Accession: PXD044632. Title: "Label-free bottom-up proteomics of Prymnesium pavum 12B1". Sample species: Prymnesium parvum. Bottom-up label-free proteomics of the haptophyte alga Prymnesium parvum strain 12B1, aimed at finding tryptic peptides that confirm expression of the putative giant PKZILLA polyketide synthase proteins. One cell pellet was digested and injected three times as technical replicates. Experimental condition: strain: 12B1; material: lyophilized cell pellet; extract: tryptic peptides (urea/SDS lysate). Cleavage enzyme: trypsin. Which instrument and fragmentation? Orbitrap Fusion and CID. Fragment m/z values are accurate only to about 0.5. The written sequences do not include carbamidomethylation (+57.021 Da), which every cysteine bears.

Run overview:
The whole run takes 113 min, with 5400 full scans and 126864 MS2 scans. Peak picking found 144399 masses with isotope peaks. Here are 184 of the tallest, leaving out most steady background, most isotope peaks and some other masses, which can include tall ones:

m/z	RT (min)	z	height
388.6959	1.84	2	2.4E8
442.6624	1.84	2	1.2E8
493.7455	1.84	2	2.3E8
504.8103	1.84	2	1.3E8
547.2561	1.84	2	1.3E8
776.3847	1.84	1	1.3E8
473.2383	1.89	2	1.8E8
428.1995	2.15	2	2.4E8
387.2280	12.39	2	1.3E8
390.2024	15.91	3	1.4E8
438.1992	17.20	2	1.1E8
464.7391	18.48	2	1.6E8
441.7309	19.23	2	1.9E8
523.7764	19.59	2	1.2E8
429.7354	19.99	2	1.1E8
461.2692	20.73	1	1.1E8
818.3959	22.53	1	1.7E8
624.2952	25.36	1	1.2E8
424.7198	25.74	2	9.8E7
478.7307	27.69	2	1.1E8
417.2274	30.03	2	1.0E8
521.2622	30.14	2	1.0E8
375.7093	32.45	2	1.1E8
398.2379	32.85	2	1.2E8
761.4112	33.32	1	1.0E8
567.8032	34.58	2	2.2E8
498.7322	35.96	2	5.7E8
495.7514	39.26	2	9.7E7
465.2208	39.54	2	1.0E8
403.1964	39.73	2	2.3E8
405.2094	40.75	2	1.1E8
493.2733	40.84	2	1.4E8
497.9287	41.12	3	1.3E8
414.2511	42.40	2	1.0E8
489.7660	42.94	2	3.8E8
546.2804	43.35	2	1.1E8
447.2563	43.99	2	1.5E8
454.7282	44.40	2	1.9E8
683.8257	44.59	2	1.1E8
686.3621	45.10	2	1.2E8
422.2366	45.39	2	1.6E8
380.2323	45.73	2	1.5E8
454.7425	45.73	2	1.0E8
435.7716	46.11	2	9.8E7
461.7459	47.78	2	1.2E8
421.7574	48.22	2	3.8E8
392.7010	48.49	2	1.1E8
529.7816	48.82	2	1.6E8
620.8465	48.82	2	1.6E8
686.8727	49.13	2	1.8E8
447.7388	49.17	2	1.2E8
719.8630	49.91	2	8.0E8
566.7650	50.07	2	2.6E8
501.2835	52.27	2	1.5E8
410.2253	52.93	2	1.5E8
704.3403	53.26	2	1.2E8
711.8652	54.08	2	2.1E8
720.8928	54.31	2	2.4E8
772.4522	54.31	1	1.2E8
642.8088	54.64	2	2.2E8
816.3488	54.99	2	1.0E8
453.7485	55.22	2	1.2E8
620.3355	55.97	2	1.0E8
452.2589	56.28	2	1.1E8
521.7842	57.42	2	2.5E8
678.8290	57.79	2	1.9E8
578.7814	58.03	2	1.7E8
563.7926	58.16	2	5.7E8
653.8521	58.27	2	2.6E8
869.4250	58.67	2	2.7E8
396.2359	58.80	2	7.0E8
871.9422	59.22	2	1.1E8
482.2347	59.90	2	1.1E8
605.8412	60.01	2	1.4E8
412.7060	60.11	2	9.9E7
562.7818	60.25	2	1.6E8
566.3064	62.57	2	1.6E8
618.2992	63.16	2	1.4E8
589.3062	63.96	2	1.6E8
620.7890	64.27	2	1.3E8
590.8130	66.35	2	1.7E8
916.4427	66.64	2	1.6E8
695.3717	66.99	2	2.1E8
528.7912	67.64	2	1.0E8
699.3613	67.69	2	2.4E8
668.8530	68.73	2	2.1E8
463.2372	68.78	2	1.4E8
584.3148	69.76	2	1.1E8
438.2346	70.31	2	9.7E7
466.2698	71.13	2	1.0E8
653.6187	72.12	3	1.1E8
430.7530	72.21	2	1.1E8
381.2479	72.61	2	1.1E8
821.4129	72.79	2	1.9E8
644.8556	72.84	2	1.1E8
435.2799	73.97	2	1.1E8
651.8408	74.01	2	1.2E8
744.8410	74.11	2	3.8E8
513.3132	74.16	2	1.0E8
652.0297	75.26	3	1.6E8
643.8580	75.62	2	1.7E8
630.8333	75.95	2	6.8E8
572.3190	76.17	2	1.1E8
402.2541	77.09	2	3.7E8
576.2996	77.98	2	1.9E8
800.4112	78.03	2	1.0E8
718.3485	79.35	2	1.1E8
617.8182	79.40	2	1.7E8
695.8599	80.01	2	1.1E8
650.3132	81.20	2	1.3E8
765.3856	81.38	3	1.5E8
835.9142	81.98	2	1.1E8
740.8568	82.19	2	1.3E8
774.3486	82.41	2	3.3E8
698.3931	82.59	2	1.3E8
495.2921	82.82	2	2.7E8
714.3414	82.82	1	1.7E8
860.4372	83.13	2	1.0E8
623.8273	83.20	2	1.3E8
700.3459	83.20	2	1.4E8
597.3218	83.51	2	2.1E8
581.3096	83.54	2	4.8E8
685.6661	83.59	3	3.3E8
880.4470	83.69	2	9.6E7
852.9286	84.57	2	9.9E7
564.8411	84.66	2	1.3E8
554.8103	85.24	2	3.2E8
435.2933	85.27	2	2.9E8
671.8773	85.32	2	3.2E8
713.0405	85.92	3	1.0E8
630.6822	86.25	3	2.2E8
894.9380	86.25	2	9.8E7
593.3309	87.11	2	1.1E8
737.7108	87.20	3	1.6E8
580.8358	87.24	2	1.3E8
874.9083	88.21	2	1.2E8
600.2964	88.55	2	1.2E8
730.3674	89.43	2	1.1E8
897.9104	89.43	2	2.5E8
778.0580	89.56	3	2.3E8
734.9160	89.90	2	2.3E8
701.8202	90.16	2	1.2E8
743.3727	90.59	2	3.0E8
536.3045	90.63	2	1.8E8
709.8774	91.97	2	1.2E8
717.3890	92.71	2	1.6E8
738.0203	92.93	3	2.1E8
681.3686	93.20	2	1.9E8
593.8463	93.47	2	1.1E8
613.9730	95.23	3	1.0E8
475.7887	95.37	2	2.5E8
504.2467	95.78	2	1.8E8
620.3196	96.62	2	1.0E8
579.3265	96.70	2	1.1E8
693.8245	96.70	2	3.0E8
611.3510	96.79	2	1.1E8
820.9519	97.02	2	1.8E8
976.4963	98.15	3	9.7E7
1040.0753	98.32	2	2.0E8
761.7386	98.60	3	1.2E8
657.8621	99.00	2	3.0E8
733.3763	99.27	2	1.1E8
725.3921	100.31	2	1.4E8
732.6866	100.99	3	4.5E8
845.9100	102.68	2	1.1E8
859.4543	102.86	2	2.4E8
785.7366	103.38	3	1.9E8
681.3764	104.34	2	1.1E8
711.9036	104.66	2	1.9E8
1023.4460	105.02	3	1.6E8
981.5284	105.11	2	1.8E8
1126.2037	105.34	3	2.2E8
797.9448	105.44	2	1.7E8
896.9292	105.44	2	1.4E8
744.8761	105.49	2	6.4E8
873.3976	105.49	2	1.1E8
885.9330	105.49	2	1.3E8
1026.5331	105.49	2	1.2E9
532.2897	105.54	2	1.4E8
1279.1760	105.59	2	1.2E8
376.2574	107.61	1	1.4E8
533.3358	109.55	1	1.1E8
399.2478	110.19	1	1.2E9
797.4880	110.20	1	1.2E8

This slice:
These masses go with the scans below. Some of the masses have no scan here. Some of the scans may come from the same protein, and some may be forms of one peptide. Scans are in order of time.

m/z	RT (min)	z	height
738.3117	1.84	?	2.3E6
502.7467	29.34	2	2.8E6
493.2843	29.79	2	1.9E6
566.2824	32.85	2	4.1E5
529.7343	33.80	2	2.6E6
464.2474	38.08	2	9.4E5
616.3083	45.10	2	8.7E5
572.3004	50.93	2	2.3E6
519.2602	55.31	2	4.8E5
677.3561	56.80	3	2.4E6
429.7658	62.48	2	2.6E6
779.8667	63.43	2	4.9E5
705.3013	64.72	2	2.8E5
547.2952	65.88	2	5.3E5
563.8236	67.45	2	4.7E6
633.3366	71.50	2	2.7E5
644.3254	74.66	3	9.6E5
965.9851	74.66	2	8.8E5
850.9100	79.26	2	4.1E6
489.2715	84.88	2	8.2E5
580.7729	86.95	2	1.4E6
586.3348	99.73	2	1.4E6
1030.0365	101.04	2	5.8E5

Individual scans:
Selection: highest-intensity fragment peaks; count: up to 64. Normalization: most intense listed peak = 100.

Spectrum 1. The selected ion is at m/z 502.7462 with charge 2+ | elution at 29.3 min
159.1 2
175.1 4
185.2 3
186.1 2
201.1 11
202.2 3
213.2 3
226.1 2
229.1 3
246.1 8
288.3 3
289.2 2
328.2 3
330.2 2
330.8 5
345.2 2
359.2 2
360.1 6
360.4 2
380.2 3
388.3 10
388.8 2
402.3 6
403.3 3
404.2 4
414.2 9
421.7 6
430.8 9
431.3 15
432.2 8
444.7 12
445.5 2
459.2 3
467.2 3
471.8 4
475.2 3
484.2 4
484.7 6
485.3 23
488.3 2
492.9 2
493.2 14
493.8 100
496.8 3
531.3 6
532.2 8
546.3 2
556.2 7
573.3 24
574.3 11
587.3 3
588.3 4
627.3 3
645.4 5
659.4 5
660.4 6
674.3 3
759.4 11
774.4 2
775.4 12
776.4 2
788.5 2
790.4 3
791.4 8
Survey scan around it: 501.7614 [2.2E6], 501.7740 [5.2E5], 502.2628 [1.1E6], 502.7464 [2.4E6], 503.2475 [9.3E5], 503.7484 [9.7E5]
Peaks accounted for:
- prec-18(2+), 493.8
- y6, 573.3
- y5-17 or b5-18, 485.3
- y4, 431.3
- b6, 574.3
- y7 or b8, 759.4
- y8(2+), 430.8
- b4-18, 414.2
- b4, 432.2
- b7, 645.4
- y1, 175.1
- a4, 404.2
- y5-18, 484.2
- b7-18, 627.3
- a5, 475.2
- W immonium, 159.1
Match: SGTWAAANAR [almost certain]
Protein: PH domain-containing protein (AB1Y20_016544, A0AB34IDU8)

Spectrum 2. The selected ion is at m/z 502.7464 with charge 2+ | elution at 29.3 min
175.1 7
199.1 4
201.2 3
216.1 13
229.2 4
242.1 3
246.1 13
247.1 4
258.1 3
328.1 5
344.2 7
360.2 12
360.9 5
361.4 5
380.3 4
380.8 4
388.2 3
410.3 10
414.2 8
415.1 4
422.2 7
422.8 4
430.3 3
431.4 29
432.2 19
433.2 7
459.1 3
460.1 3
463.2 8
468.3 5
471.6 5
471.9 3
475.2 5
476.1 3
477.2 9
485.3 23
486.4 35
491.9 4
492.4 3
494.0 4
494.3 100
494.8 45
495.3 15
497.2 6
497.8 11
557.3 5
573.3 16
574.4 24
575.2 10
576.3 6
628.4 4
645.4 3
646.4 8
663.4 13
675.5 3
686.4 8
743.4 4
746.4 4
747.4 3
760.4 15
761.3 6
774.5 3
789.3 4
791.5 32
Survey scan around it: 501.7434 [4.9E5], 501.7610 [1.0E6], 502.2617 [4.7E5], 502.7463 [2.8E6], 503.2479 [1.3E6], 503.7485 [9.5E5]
Same precursor as scan 1 and at about the same time. The peaks in common include scan 1's b4, b6, b7, y1, y4 and y6.
Peaks accounted for:
- y4, 431.4
- b6, 574.4
- b5-18 or y5-17, 485.3
- b4, 432.2
- y6, 573.3
- b3 or y2, 246.1
- y3, 360.2
- b6 isotope, 575.2
- y1, 175.1
- b4 isotope, 433.2
- b7, 645.4
Match: SGTWAAANAR [almost certain]
Protein: PH domain-containing protein (AB1Y20_016544, A0AB34IDU8)

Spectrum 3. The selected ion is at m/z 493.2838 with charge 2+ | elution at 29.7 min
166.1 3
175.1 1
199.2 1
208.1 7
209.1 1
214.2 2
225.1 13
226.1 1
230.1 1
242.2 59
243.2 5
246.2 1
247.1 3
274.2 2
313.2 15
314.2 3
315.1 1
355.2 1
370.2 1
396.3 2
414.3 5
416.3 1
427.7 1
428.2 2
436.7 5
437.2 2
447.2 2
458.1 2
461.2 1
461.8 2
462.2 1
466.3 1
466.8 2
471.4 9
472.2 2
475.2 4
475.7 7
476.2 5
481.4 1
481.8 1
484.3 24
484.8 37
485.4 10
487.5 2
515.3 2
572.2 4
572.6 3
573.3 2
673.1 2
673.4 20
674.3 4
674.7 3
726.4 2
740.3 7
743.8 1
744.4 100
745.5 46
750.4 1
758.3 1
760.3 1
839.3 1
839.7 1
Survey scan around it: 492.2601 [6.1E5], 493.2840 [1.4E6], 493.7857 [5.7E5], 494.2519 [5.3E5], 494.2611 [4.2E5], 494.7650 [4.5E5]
Peaks accounted for:
- y8, 744.4
- b2, 242.2
- y8 isotope, 745.5
- prec-18(2+), 484.3
- y7, 673.4
- b3, 313.2
- b2-17, 225.1
- y5, 471.4
- b8, 740.3
- y9(2+), 436.7
- b4, 414.3
- y7 isotope, 674.3
- y6, 572.2
- y5 isotope, 472.2
- y8-18, 726.4
Match: LQATTPAGVK [almost certain]
Protein: PH domain-containing protein (AB1Y20_016544, A0AB34IDU8)

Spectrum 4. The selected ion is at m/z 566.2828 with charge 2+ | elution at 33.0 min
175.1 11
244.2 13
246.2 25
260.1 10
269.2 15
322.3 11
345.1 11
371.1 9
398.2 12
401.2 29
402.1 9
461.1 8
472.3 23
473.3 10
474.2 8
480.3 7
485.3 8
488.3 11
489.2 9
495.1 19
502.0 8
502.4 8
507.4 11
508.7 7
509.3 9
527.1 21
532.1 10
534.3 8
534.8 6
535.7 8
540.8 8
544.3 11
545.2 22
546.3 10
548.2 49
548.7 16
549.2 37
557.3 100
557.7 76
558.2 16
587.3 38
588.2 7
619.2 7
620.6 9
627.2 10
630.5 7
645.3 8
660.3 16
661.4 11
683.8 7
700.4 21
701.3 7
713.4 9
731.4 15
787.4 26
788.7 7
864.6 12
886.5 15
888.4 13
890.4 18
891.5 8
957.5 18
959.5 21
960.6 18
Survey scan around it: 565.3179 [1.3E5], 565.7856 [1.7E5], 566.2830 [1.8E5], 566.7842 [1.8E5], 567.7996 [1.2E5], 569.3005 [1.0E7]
Peaks accounted for:
- prec-18(2+), 557.3
- y5, 587.3
- y3, 401.2
- y7, 787.4
- y4, 472.3
- b6, 545.2
- y9, 959.5
- y6, 700.4
- b10, 957.5
- b7, 660.3
- b8, 731.4
- b3, 244.2
- y8, 888.4
- y1, 175.1
- b4, 345.1
- b6 isotope, 546.3
- b8-18, 713.4
- y3 isotope, 402.1
- y6 isotope, 701.3
- y5 isotope, 588.2
- y9(2+), 480.3
Match: TAATSLDAPER [almost certain]
Protein: carbonic anhydrase (AB1Y20_011988, A0AB34IPX0)

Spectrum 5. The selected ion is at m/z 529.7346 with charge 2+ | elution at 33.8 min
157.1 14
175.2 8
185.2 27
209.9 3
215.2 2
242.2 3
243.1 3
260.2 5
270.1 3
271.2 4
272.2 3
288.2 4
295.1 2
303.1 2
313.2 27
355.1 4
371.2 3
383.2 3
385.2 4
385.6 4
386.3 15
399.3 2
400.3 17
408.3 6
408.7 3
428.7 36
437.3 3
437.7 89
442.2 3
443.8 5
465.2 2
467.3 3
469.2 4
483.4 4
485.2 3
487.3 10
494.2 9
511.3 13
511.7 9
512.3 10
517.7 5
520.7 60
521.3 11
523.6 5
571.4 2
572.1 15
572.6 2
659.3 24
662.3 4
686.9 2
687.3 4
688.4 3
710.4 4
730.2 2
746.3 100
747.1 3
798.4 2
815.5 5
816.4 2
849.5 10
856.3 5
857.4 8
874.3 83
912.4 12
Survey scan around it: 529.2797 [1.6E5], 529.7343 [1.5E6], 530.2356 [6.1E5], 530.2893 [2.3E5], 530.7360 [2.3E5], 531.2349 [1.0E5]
Peaks accounted for: none
Match: none found

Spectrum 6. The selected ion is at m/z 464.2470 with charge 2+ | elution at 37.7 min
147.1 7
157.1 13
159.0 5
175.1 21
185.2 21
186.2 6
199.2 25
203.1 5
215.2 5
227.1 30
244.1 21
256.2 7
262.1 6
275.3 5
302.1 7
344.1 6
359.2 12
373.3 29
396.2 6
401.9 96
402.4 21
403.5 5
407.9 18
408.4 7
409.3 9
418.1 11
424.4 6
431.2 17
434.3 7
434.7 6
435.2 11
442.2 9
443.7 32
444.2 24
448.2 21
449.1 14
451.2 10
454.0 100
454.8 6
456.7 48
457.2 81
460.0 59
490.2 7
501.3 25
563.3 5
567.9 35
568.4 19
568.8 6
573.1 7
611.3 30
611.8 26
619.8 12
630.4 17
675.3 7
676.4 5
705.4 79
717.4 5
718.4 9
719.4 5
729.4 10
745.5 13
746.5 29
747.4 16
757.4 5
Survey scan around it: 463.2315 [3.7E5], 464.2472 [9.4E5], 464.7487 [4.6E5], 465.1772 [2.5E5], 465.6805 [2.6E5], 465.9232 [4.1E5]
Peaks accounted for: none
Match: unknown

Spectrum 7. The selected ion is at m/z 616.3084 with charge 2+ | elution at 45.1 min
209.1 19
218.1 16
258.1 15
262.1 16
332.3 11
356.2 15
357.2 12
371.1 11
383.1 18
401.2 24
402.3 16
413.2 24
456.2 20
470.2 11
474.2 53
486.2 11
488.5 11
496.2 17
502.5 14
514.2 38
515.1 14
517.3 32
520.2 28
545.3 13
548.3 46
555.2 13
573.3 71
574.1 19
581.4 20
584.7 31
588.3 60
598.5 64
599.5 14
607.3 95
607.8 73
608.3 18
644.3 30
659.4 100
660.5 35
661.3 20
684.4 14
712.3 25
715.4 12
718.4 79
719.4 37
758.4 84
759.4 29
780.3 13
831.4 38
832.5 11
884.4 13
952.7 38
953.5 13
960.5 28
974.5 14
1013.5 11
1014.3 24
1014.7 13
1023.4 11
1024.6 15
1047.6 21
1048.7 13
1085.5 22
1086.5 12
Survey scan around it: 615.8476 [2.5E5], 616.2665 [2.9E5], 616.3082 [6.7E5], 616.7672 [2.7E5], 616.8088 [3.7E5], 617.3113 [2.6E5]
Peaks accounted for:
- y7, 659.4
- prec-18(2+), 607.3
- y8, 758.4
- b6, 573.3
- y6, 588.3
- b5, 474.2
- y7 isotope, 660.5
- y5, 517.3
- b7, 644.3
- y8 isotope, 759.4
- b11, 1014.3
- b12, 1085.5
- b5-18, 456.2
- b6 isotope, 574.1
- y4, 402.3
- y2, 218.1
- b3, 258.1
- y10, 974.5
- b6-18, 555.2
- y11(2+) or a6, 545.3
- b8, 715.4
- b12 isotope, 1086.5
Match: AADSEVAADAIAK [almost certain]
Protein: SecA DEAD-like N-terminal domain-containing protein (AB1Y20_006905, A0AB34IZQ0)

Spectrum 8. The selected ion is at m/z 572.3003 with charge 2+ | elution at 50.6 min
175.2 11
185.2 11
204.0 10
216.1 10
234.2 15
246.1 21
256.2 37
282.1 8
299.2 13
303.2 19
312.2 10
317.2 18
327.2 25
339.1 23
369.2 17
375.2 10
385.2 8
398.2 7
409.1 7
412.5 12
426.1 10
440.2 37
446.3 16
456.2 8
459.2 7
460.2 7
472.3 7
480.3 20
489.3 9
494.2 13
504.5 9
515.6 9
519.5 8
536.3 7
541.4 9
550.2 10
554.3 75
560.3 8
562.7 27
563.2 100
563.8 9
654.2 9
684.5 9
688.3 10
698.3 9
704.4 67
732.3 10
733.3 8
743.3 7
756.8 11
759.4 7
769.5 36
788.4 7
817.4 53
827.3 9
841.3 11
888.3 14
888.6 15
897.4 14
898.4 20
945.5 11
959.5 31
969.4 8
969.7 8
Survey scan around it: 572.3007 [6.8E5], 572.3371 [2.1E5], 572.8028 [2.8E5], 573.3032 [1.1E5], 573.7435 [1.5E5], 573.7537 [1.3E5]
Peaks accounted for:
- prec-18(2+), 563.2
- y6, 704.4
- y7, 817.4
- b3, 256.2
- b5, 440.2
- y9, 959.5
- b4, 327.2
- y2, 246.1
- b9, 898.4
- y9(2+), 480.3
- y3, 317.2
- y4, 446.3
- y8, 888.6
- a4 or y3-18, 299.2
- y1, 175.2
- b2, 185.2
- b7, 698.3
- b8, 827.3
- b10, 969.4
- y7(2+), 409.1
Match: LAAALEEEAAR [almost certain]
Protein: Plastid lipid-associated protein/fibrillin conserved domain-containing protein (AB1Y20_010213, A0AB34K498)

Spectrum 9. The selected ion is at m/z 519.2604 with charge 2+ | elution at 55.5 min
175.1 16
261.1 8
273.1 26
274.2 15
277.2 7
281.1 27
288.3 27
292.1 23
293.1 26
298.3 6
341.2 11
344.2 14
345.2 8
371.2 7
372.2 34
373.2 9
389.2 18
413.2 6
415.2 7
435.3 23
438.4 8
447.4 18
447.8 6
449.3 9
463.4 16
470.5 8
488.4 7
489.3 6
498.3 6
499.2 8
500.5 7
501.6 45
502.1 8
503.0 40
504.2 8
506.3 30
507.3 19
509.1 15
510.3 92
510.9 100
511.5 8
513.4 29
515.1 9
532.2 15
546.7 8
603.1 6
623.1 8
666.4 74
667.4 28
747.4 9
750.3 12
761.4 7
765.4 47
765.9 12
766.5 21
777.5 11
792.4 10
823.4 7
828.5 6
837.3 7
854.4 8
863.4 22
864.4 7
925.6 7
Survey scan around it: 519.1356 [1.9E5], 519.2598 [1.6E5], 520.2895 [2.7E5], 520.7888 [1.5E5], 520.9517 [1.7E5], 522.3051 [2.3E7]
Peaks accounted for:
- prec-18(2+), 510.3
- y5, 666.4
- y6, 765.4
- b4, 372.2
- y4, 506.3
- y5 isotope, 667.4
- y2, 288.3
- b3, 273.1
- y3, 435.3
- b8, 863.4
- y7(2+), 447.4
- y1, 175.1
- b5, 532.2
- a4, 344.2
- b7, 750.3
- b4 isotope, 373.2
- b5-17, 515.1
- b8 isotope, 864.4
- b6, 603.1
Match: SGQVCAFIR [almost certain]
Protein: Uncharacterized protein (AB1Y20_013799, A0AB34IDZ1)

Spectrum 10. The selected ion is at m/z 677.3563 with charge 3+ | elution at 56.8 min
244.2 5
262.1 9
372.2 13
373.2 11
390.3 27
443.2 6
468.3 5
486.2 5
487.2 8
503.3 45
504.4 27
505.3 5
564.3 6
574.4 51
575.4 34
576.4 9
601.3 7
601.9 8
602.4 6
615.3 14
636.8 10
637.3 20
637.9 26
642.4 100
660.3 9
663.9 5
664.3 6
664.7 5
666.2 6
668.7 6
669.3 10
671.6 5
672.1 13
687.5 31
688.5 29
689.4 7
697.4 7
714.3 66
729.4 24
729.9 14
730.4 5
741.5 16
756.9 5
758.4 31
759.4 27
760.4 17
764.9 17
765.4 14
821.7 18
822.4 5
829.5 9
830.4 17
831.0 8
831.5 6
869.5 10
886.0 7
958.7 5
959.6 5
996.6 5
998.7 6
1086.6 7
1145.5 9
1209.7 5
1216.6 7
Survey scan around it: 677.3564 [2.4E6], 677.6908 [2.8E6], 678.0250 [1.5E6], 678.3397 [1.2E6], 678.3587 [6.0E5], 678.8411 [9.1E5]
Peaks accounted for:
- y5, 574.4
- y4, 503.3
- y7, 758.4
- y6, 687.5
- y3, 390.3
- b13(2+), 637.3
- b16(2+), 764.9
- y16(2+), 830.4
- y7-17, 741.5
- b4, 372.2
- y8, 829.5
- y2, 262.1
- b12(2+), 601.3
- y4-17, 486.2
Match: GGEKPPPPPTDQAAIAIQSR [almost certain]
Protein: PH domain-containing protein (AB1Y20_016544, A0AB34IDU8)

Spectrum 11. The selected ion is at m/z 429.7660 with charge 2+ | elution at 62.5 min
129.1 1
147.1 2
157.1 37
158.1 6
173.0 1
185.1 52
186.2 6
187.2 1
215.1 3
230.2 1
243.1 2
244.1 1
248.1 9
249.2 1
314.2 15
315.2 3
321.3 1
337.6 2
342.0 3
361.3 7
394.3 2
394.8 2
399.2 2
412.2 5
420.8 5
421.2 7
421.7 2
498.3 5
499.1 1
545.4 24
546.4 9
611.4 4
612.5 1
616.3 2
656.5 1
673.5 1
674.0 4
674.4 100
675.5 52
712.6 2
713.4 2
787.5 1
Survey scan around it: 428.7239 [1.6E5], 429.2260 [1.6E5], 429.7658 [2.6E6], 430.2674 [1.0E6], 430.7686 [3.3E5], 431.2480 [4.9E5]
Peaks accounted for:
- y6, 674.4
- b2, 185.1
- y6 isotope, 675.5
- a2, 157.1
- y5, 545.4
- b3, 314.2
- y2, 248.1
- y5 isotope, 546.4
- y3, 361.3
- b5, 498.3
- prec-18(2+), 420.8
- b6, 611.4
- b7, 712.6
- a4, 399.2
- y7(2+), 394.3
- b6 isotope, 612.5
Match: ALELAITK [almost certain]
Protein: PH domain-containing protein (AB1Y20_016544, A0AB34IDU8)

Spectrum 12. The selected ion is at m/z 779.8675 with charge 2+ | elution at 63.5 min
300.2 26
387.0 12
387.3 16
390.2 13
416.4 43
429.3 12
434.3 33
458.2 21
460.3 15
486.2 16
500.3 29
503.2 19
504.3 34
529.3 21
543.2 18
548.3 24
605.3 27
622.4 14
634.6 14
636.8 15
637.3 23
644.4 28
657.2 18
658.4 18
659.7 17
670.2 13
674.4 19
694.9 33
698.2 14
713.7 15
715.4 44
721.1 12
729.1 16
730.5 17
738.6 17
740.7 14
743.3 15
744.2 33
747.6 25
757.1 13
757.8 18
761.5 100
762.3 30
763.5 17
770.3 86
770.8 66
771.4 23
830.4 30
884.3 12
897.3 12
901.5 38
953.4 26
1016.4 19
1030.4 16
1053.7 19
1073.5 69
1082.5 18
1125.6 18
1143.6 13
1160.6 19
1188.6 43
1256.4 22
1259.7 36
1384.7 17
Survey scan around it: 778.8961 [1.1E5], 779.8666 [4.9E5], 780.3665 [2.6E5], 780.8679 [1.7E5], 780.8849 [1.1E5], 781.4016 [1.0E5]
Peaks accounted for:
- y10, 1073.5
- prec-18(2+), 770.8
- y6, 715.4
- y3, 416.4
- y11, 1188.6
- y8, 901.5
- y12, 1259.7
- y13(2+), 694.9
- y7, 830.4
- y5, 644.4
- b3, 300.2
- a5, 458.2
- y4, 529.3
- y9, 1016.4
- b6, 543.2
- b12-18, 1125.6
- b7, 658.4
- y14(2+), 730.5
- b14, 1384.7
- b11, 1030.4
- b5, 486.2
- b12, 1143.6
- b10-18, 897.3
Match: VAEADGDADADLLQR [almost certain]
Protein: SecA DEAD-like N-terminal domain-containing protein (AB1Y20_006905, A0AB34IZQ0)

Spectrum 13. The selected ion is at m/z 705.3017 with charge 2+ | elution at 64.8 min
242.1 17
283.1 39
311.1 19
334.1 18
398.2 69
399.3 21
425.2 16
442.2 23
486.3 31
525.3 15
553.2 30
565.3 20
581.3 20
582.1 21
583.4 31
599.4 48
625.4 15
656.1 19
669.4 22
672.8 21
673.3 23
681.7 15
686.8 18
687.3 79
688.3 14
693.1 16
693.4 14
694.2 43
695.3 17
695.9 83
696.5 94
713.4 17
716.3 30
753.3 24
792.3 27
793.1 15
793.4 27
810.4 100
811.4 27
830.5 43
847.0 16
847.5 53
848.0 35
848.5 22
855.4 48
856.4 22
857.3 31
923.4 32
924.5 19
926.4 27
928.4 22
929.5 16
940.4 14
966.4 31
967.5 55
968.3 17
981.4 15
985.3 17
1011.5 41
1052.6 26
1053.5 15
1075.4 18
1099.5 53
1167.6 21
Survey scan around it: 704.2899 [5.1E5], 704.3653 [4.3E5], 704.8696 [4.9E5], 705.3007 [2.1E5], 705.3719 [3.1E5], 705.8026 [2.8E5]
Peaks accounted for:
- prec-18(2+), 696.5
- y9, 1099.5
- y6, 694.2
- a2, 283.1
- y7, 857.3
- b5, 716.3
- b4, 553.2
- b7-18, 928.4
- y5, 565.3
- b2, 311.1
- y8, 985.3
- y6 isotope, 695.3
- b3, 425.2
- b7-18 isotope, 929.5
- a4, 525.3
Match: YFNQYETDMAK [almost certain]
Protein: Uncharacterized protein (AB1Y20_000722, A0AB34K5L2)

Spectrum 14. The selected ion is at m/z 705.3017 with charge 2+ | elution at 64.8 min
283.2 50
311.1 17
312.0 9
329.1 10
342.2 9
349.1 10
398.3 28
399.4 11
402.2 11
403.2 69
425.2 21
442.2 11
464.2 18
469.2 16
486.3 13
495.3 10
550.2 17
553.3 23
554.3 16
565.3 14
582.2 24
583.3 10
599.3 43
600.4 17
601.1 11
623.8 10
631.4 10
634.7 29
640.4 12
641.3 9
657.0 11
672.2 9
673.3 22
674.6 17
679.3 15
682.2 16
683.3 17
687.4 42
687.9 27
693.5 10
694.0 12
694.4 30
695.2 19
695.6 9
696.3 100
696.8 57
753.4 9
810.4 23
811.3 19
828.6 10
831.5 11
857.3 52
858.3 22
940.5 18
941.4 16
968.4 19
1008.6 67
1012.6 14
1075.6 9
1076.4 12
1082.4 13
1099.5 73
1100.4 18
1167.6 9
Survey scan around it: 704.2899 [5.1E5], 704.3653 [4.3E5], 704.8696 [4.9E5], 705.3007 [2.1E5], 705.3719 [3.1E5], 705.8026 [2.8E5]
Same precursor as scan 13 and at about the same time. The peaks in common include that scan's b2, b3, b4, y5, y6, y7 and y9.
Peaks accounted for:
- prec-18(2+), 696.3
- y9, 1099.5
- y7, 857.3
- a2, 283.2
- y6, 694.4
- b4, 553.3
- y7 isotope, 858.3
- b3, 425.2
- y4, 464.2
- y9 isotope, 1100.4
- y9(2+), 550.2
- b2, 311.1
- y5, 565.3
- y3, 349.1
- y10(2+), 623.8
Match: YFNQYETDMAK [almost certain]
Protein: Uncharacterized protein (AB1Y20_000722, A0AB34K5L2)

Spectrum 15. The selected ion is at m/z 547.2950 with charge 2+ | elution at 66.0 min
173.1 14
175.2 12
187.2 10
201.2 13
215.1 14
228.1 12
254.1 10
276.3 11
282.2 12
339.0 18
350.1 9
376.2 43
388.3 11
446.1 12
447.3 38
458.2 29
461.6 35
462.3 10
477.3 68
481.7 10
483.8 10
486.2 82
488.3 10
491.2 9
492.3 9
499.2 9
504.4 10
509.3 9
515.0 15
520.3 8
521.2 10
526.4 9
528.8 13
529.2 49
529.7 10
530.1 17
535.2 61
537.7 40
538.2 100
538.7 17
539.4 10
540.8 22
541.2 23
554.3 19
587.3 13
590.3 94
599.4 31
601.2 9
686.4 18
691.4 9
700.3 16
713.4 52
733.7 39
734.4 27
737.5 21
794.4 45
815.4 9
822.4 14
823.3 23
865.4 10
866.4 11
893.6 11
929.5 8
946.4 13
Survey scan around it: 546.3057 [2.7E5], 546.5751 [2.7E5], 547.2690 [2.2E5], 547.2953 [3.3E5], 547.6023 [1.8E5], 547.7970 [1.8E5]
Peaks accounted for:
- prec-18(2+), 538.2
- y6, 590.3
- b5-18, 486.2
- y5, 477.3
- y8, 794.4
- y4, 376.2
- y9(2+), 447.3
- y7, 737.5
- b7-18, 700.3
- a2, 173.1
- b2 or y2-17, 201.2
- b3-18, 282.2
- y9, 893.6
- b5, 504.4
- b10-18, 929.5
Match: EAVGFLTSAAK [almost certain]
Protein: Uncharacterized protein (AB1Y20_000722, A0AB34K5L2)

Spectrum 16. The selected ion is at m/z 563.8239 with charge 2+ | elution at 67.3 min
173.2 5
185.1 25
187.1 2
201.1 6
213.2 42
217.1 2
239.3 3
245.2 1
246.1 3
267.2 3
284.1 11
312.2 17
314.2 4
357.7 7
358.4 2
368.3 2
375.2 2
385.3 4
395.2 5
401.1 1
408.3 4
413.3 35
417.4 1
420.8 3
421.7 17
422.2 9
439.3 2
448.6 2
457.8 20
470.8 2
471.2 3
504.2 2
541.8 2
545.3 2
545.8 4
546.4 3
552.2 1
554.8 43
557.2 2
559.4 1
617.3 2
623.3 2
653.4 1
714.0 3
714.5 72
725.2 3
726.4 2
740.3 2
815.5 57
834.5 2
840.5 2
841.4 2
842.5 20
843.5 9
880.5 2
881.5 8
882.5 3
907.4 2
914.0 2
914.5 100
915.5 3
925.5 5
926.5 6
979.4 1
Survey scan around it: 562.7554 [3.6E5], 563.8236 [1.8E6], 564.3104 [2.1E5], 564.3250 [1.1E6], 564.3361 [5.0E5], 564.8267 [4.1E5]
Peaks accounted for:
- y8, 914.5
- y6, 714.5
- y7, 815.5
- prec-18(2+), 554.8
- b2, 213.2
- b4, 413.3
- a2, 185.1
- y8(2+), 457.8
- b3, 312.2
- a3, 284.1
- b8, 881.5
- y6(2+), 357.7
- y7(2+), 408.3
- a4, 385.3
- y8 isotope, 915.5
- y2, 246.1
- b8 isotope, 882.5
- y3, 375.2
- y5, 617.3
Match: LVVTPLEEAR [almost certain]
Protein: PH domain-containing protein (AB1Y20_016544, A0AB34IDU8)

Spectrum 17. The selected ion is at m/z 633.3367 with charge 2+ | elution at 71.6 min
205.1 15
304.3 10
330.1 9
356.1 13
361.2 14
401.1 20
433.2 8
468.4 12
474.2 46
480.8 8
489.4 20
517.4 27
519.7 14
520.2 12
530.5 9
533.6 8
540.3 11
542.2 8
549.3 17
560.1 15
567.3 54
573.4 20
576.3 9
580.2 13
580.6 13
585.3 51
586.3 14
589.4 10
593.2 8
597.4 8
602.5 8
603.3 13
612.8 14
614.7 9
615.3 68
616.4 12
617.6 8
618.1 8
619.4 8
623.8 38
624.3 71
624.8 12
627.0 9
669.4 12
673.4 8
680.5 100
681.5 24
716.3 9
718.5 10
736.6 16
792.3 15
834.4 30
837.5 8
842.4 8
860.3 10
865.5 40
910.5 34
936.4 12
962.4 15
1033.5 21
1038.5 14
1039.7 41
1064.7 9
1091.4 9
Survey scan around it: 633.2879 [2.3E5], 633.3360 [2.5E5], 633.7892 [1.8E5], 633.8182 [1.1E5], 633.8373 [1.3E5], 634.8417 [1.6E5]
Peaks accounted for:
- prec-18(2+), 624.3
- y4, 474.2
- y9, 1039.7
- y8, 910.5
- y5, 573.4
- y6, 736.6
- b7, 792.3
- b9, 962.4
- b3, 356.1
- y6-18, 718.5
- y2, 304.3
- b10, 1091.4
Match: LLESSYVGIER [almost certain]
Protein: TFIIE beta domain-containing protein (AB1Y20_007461, A0AB34IX46)

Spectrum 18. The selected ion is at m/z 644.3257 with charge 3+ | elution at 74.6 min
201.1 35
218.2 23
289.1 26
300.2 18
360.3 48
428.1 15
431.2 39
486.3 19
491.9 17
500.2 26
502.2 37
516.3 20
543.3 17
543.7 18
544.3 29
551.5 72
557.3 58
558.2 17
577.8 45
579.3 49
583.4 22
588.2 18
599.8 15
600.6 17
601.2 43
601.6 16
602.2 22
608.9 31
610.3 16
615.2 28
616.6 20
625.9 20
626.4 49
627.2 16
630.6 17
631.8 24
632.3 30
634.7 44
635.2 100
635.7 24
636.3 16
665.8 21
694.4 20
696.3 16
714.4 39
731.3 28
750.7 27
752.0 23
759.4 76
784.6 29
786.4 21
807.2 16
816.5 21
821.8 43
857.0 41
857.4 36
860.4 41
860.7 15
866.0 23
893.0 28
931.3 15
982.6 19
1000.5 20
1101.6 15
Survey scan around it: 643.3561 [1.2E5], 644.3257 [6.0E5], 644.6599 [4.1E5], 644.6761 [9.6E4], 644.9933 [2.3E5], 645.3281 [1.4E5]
Peaks accounted for:
- y8, 759.4
- b11(2+), 551.5
- y4, 360.3
- b12-18(2+), 577.8
- b17(2+), 821.8
- b6, 601.2
- y5, 431.2
- b7, 714.4
- y6, 502.2
- b18(2+), 857.4
- b2, 201.1
- b19(2+), 893.0
- y3, 289.1
- b5, 500.2
- y2, 218.2
- y18(2+), 866.0
- y16(2+), 752.0
- b6-18, 583.4
- b16(2+), 786.4
- y14(2+), 665.8
- y17(2+), 816.5
- b10, 1000.5
- b3, 300.2
- b10-18(2+), 491.9
- b7-18, 696.3
- b11, 1101.6
Match: AEVEATLQSATAEQAAAAAK [almost certain]
Protein: PH domain-containing protein (AB1Y20_016544, A0AB34IDU8)

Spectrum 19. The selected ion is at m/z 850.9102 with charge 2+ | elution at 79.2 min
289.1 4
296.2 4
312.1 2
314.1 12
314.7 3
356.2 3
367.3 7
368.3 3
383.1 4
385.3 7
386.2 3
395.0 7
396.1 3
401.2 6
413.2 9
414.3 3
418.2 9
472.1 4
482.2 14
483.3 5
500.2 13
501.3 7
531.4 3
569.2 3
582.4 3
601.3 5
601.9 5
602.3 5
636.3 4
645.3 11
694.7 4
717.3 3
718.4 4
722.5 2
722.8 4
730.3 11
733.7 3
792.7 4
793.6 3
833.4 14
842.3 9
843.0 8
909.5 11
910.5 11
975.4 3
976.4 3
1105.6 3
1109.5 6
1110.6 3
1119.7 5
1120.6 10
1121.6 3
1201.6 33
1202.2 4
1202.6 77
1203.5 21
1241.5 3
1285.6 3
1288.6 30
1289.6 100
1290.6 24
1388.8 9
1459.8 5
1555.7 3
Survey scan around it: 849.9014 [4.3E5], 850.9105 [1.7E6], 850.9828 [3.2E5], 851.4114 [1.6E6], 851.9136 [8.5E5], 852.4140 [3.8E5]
Peaks accounted for:
- y11, 1201.6
- y12, 1288.6
- b5-18, 482.2
- b5, 500.2
- b3, 314.1
- y14(2+), 730.3
- y4, 418.2
- b4, 413.2
- a4, 385.3
- y4-17, 401.2
- y11(2+), 601.3
- y6, 602.3
- b3-18, 296.2
- y3, 289.1
- b4 isotope, 414.3
- y5, 531.4
- y7, 717.3
- y9, 975.4
Match: ELAVSPEEEDAIEAAK [almost certain]
Protein: PH domain-containing protein (AB1Y20_016544, A0AB34IDU8)

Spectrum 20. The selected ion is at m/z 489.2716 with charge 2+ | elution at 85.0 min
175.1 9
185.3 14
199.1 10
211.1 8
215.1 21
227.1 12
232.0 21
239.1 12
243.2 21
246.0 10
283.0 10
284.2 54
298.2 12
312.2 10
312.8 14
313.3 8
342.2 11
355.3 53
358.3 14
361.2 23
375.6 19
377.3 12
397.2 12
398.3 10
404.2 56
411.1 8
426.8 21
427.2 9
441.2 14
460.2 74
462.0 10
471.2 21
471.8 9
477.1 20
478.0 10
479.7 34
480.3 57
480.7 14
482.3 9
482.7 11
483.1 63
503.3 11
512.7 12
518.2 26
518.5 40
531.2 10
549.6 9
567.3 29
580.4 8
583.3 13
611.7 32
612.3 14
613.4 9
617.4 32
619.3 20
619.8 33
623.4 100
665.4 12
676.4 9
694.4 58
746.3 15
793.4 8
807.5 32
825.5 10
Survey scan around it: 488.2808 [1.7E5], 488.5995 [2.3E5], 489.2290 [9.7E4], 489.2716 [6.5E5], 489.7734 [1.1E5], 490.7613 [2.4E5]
Peaks accounted for:
- y5, 623.4
- y4, 460.2
- y6, 694.4
- prec-18(2+), 480.3
- y7(2+), 404.2
- b3, 284.2
- b4, 355.3
- y7, 807.5
- b6, 617.4
- y3, 361.2
- y2-17, 215.1
- y2, 232.0
- b7, 746.3
- y5(2+), 312.2
- y1, 175.1
- y6-18, 676.4
Match: GLLAYVEGR [almost certain]
Protein: Plastid lipid-associated protein/fibrillin conserved domain-containing protein (AB1Y20_010213, A0AB34K498)

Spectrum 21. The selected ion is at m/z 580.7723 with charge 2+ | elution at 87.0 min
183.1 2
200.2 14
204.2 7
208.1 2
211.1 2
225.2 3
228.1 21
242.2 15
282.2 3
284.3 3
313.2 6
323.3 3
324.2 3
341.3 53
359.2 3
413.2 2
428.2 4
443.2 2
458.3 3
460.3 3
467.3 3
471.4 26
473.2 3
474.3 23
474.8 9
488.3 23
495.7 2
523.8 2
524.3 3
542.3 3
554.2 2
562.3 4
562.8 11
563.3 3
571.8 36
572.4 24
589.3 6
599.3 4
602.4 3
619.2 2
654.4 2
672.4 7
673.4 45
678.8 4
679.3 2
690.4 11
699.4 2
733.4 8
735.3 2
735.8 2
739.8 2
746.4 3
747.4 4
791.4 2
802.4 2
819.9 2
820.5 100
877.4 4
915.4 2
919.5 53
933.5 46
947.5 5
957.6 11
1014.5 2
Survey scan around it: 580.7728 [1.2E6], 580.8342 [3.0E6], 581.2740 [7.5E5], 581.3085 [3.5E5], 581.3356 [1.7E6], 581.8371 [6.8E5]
Peaks accounted for:
- y6, 919.5
- prec-18(2+), 571.8
- b2, 242.2
- y5, 733.4
- b3, 428.2
- b2-17, 225.2
- y6(2+), 460.3
- y4, 602.4
- y7(2+), 524.3
- y3, 473.2
- b4-17, 542.3
- b7, 1014.5
Match: LQWMEYYK [almost certain]
Protein: PH domain-containing protein (AB1Y20_016544, A0AB34IDU8)

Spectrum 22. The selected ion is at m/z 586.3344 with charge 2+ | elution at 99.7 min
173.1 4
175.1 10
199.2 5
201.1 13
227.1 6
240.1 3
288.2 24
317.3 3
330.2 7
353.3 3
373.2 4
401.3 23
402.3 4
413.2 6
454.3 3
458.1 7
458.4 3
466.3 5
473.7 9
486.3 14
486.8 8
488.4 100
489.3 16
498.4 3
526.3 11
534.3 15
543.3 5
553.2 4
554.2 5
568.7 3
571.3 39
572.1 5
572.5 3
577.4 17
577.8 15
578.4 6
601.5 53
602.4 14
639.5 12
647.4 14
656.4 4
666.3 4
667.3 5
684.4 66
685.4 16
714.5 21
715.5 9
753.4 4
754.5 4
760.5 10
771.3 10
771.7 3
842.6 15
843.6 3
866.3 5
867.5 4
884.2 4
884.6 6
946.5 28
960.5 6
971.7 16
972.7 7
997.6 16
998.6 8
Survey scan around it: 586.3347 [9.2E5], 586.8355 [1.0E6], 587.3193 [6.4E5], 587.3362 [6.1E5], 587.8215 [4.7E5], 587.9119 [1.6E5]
Peaks accounted for:
- y4, 488.4
- b6, 684.4
- y5, 601.5
- b5, 571.3
- y2, 288.2
- y3, 401.3
- y6, 714.5
- prec-18(2+), 577.4
- y4 isotope, 489.3
- b6 isotope, 685.4
- y8, 971.7
- b9, 997.6
- y7, 842.6
- y8(2+), 486.3
- y5 isotope, 602.4
- b2, 201.1
- y1, 175.1
- b7, 771.3
- y6 isotope, 715.5
- b9 isotope, 998.6
- b4, 458.1
- b3, 330.2
- y8 isotope, 972.7
- b8, 884.6
- b5 isotope, 572.1
- b6-17, 667.3
- b5-17, 554.2
- a5, 543.3
- b7-18, 753.4
- b6-18, 666.3
- b5-18, 553.2
- y3 isotope, 402.3
- a2, 173.1
- a6, 656.4
- y7 isotope, 843.6
Match: AEEQLLSLLR [almost certain]
Protein: Plastid lipid-associated protein/fibrillin conserved domain-containing protein (AB1Y20_010213, A0AB34K498)

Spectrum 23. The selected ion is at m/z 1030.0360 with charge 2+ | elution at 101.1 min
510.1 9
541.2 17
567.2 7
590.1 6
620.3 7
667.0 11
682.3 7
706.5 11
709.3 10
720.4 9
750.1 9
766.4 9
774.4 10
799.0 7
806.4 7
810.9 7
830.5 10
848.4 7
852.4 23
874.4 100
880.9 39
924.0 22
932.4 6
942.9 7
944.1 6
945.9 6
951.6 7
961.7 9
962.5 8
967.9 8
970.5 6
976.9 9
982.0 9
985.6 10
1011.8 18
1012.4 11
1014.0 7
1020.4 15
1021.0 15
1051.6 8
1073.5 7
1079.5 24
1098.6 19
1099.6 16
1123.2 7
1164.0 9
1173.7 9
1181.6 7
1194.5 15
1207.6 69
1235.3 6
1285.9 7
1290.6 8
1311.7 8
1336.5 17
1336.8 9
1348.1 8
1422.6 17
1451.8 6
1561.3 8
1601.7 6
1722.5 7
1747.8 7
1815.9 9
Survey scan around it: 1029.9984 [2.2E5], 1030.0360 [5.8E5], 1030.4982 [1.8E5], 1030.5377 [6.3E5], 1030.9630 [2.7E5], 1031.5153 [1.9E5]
Peaks accounted for:
- y16(2+), 874.4
- y11, 1207.6
- b8, 852.4
- y17(2+), 924.0
- prec-18(2+), 1021.0
- y6, 706.5
- y12, 1336.8
- b17, 1815.9
- y16, 1747.8
- b9-17, 932.4
- b15, 1601.7
Match: LVVPENAEPGM[Oxidation]SLTFTLPK [highly likely]
Protein: PH domain-containing protein (AB1Y20_016544, A0AB34IDU8)

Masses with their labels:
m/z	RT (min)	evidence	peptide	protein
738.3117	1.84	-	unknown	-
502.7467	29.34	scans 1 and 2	SGTWAAANAR	PH domain-containing protein (A0AB34IDU8)
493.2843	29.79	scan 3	LQATTPAGVK	PH domain-containing protein (A0AB34IDU8)
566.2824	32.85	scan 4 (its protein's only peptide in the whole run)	TAATSLDAPER	carbonic anhydrase (A0AB34IPX0) (rests on one peptide)
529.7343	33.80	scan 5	unknown	-
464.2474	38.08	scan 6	unknown	-
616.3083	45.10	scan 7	AADSEVAADAIAK	SecA DEAD-like N-terminal domain-containing protein (A0AB34IZQ0)
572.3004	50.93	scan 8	LAAALEEEAAR	Plastid lipid-associated protein/fibrillin conserved domain-containing protein (A0AB34K498)
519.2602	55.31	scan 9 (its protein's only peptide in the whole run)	SGQVCAFIR	Uncharacterized protein (A0AB34IDZ1) (rests on one peptide)
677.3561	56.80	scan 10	GGEKPPPPPTDQAAIAIQSR	PH domain-containing protein (A0AB34IDU8)
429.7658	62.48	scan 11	ALELAITK	PH domain-containing protein (A0AB34IDU8)
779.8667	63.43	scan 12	VAEADGDADADLLQR	SecA DEAD-like N-terminal domain-containing protein (A0AB34IZQ0)
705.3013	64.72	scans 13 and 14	YFNQYETDMAK	Uncharacterized protein (A0AB34K5L2)
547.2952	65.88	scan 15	EAVGFLTSAAK	Uncharacterized protein (A0AB34K5L2)
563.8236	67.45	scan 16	LVVTPLEEAR	PH domain-containing protein (A0AB34IDU8)
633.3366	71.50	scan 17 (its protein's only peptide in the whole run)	LLESSYVGIER	TFIIE beta domain-containing protein (A0AB34IX46) (rests on one peptide)
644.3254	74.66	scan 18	AEVEATLQSATAEQAAAAAK	PH domain-containing protein (A0AB34IDU8)
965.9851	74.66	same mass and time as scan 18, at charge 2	AEVEATLQSATAEQAAAAAK	PH domain-containing protein (A0AB34IDU8)
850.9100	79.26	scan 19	ELAVSPEEEDAIEAAK	PH domain-containing protein (A0AB34IDU8)
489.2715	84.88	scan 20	GLLAYVEGR	Plastid lipid-associated protein/fibrillin conserved domain-containing protein (A0AB34K498)
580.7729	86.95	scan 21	LQWMEYYK	PH domain-containing protein (A0AB34IDU8)
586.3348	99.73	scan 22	AEEQLLSLLR	Plastid lipid-associated protein/fibrillin conserved domain-containing protein (A0AB34K498)
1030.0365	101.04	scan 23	LVVPENAEPGM[Oxidation]SLTFTLPK	PH domain-containing protein (A0AB34IDU8)

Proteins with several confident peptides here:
- Scans 1, 2, 3, 10, 11, 16, 18, 19, 21 and 23: 9 peptides of PH domain-containing protein (AB1Y20_016544, A0AB34IDU8). These scans cover residues 15-24, 220-229, 232-270, 327-334, 346-361, 390-399, 496-515 and 575-582 of its 681 residues.
- Scans 7 and 12: 2 peptides of SecA DEAD-like N-terminal domain-containing protein (AB1Y20_006905, A0AB34IZQ0). These scans cover residues 280-292 and 471-485 of its 2180 residues.
- Scans 8, 20 and 22: 3 peptides of Plastid lipid-associated protein/fibrillin conserved domain-containing protein (AB1Y20_010213, A0AB34K498). These scans cover residues 42-51, 71-81 and 409-417 of its 519 residues.
- Scans 13, 14 and 15: 2 peptides of Uncharacterized protein (AB1Y20_000722, A0AB34K5L2). These scans cover residues 139-149 and 182-192 of its 198 residues.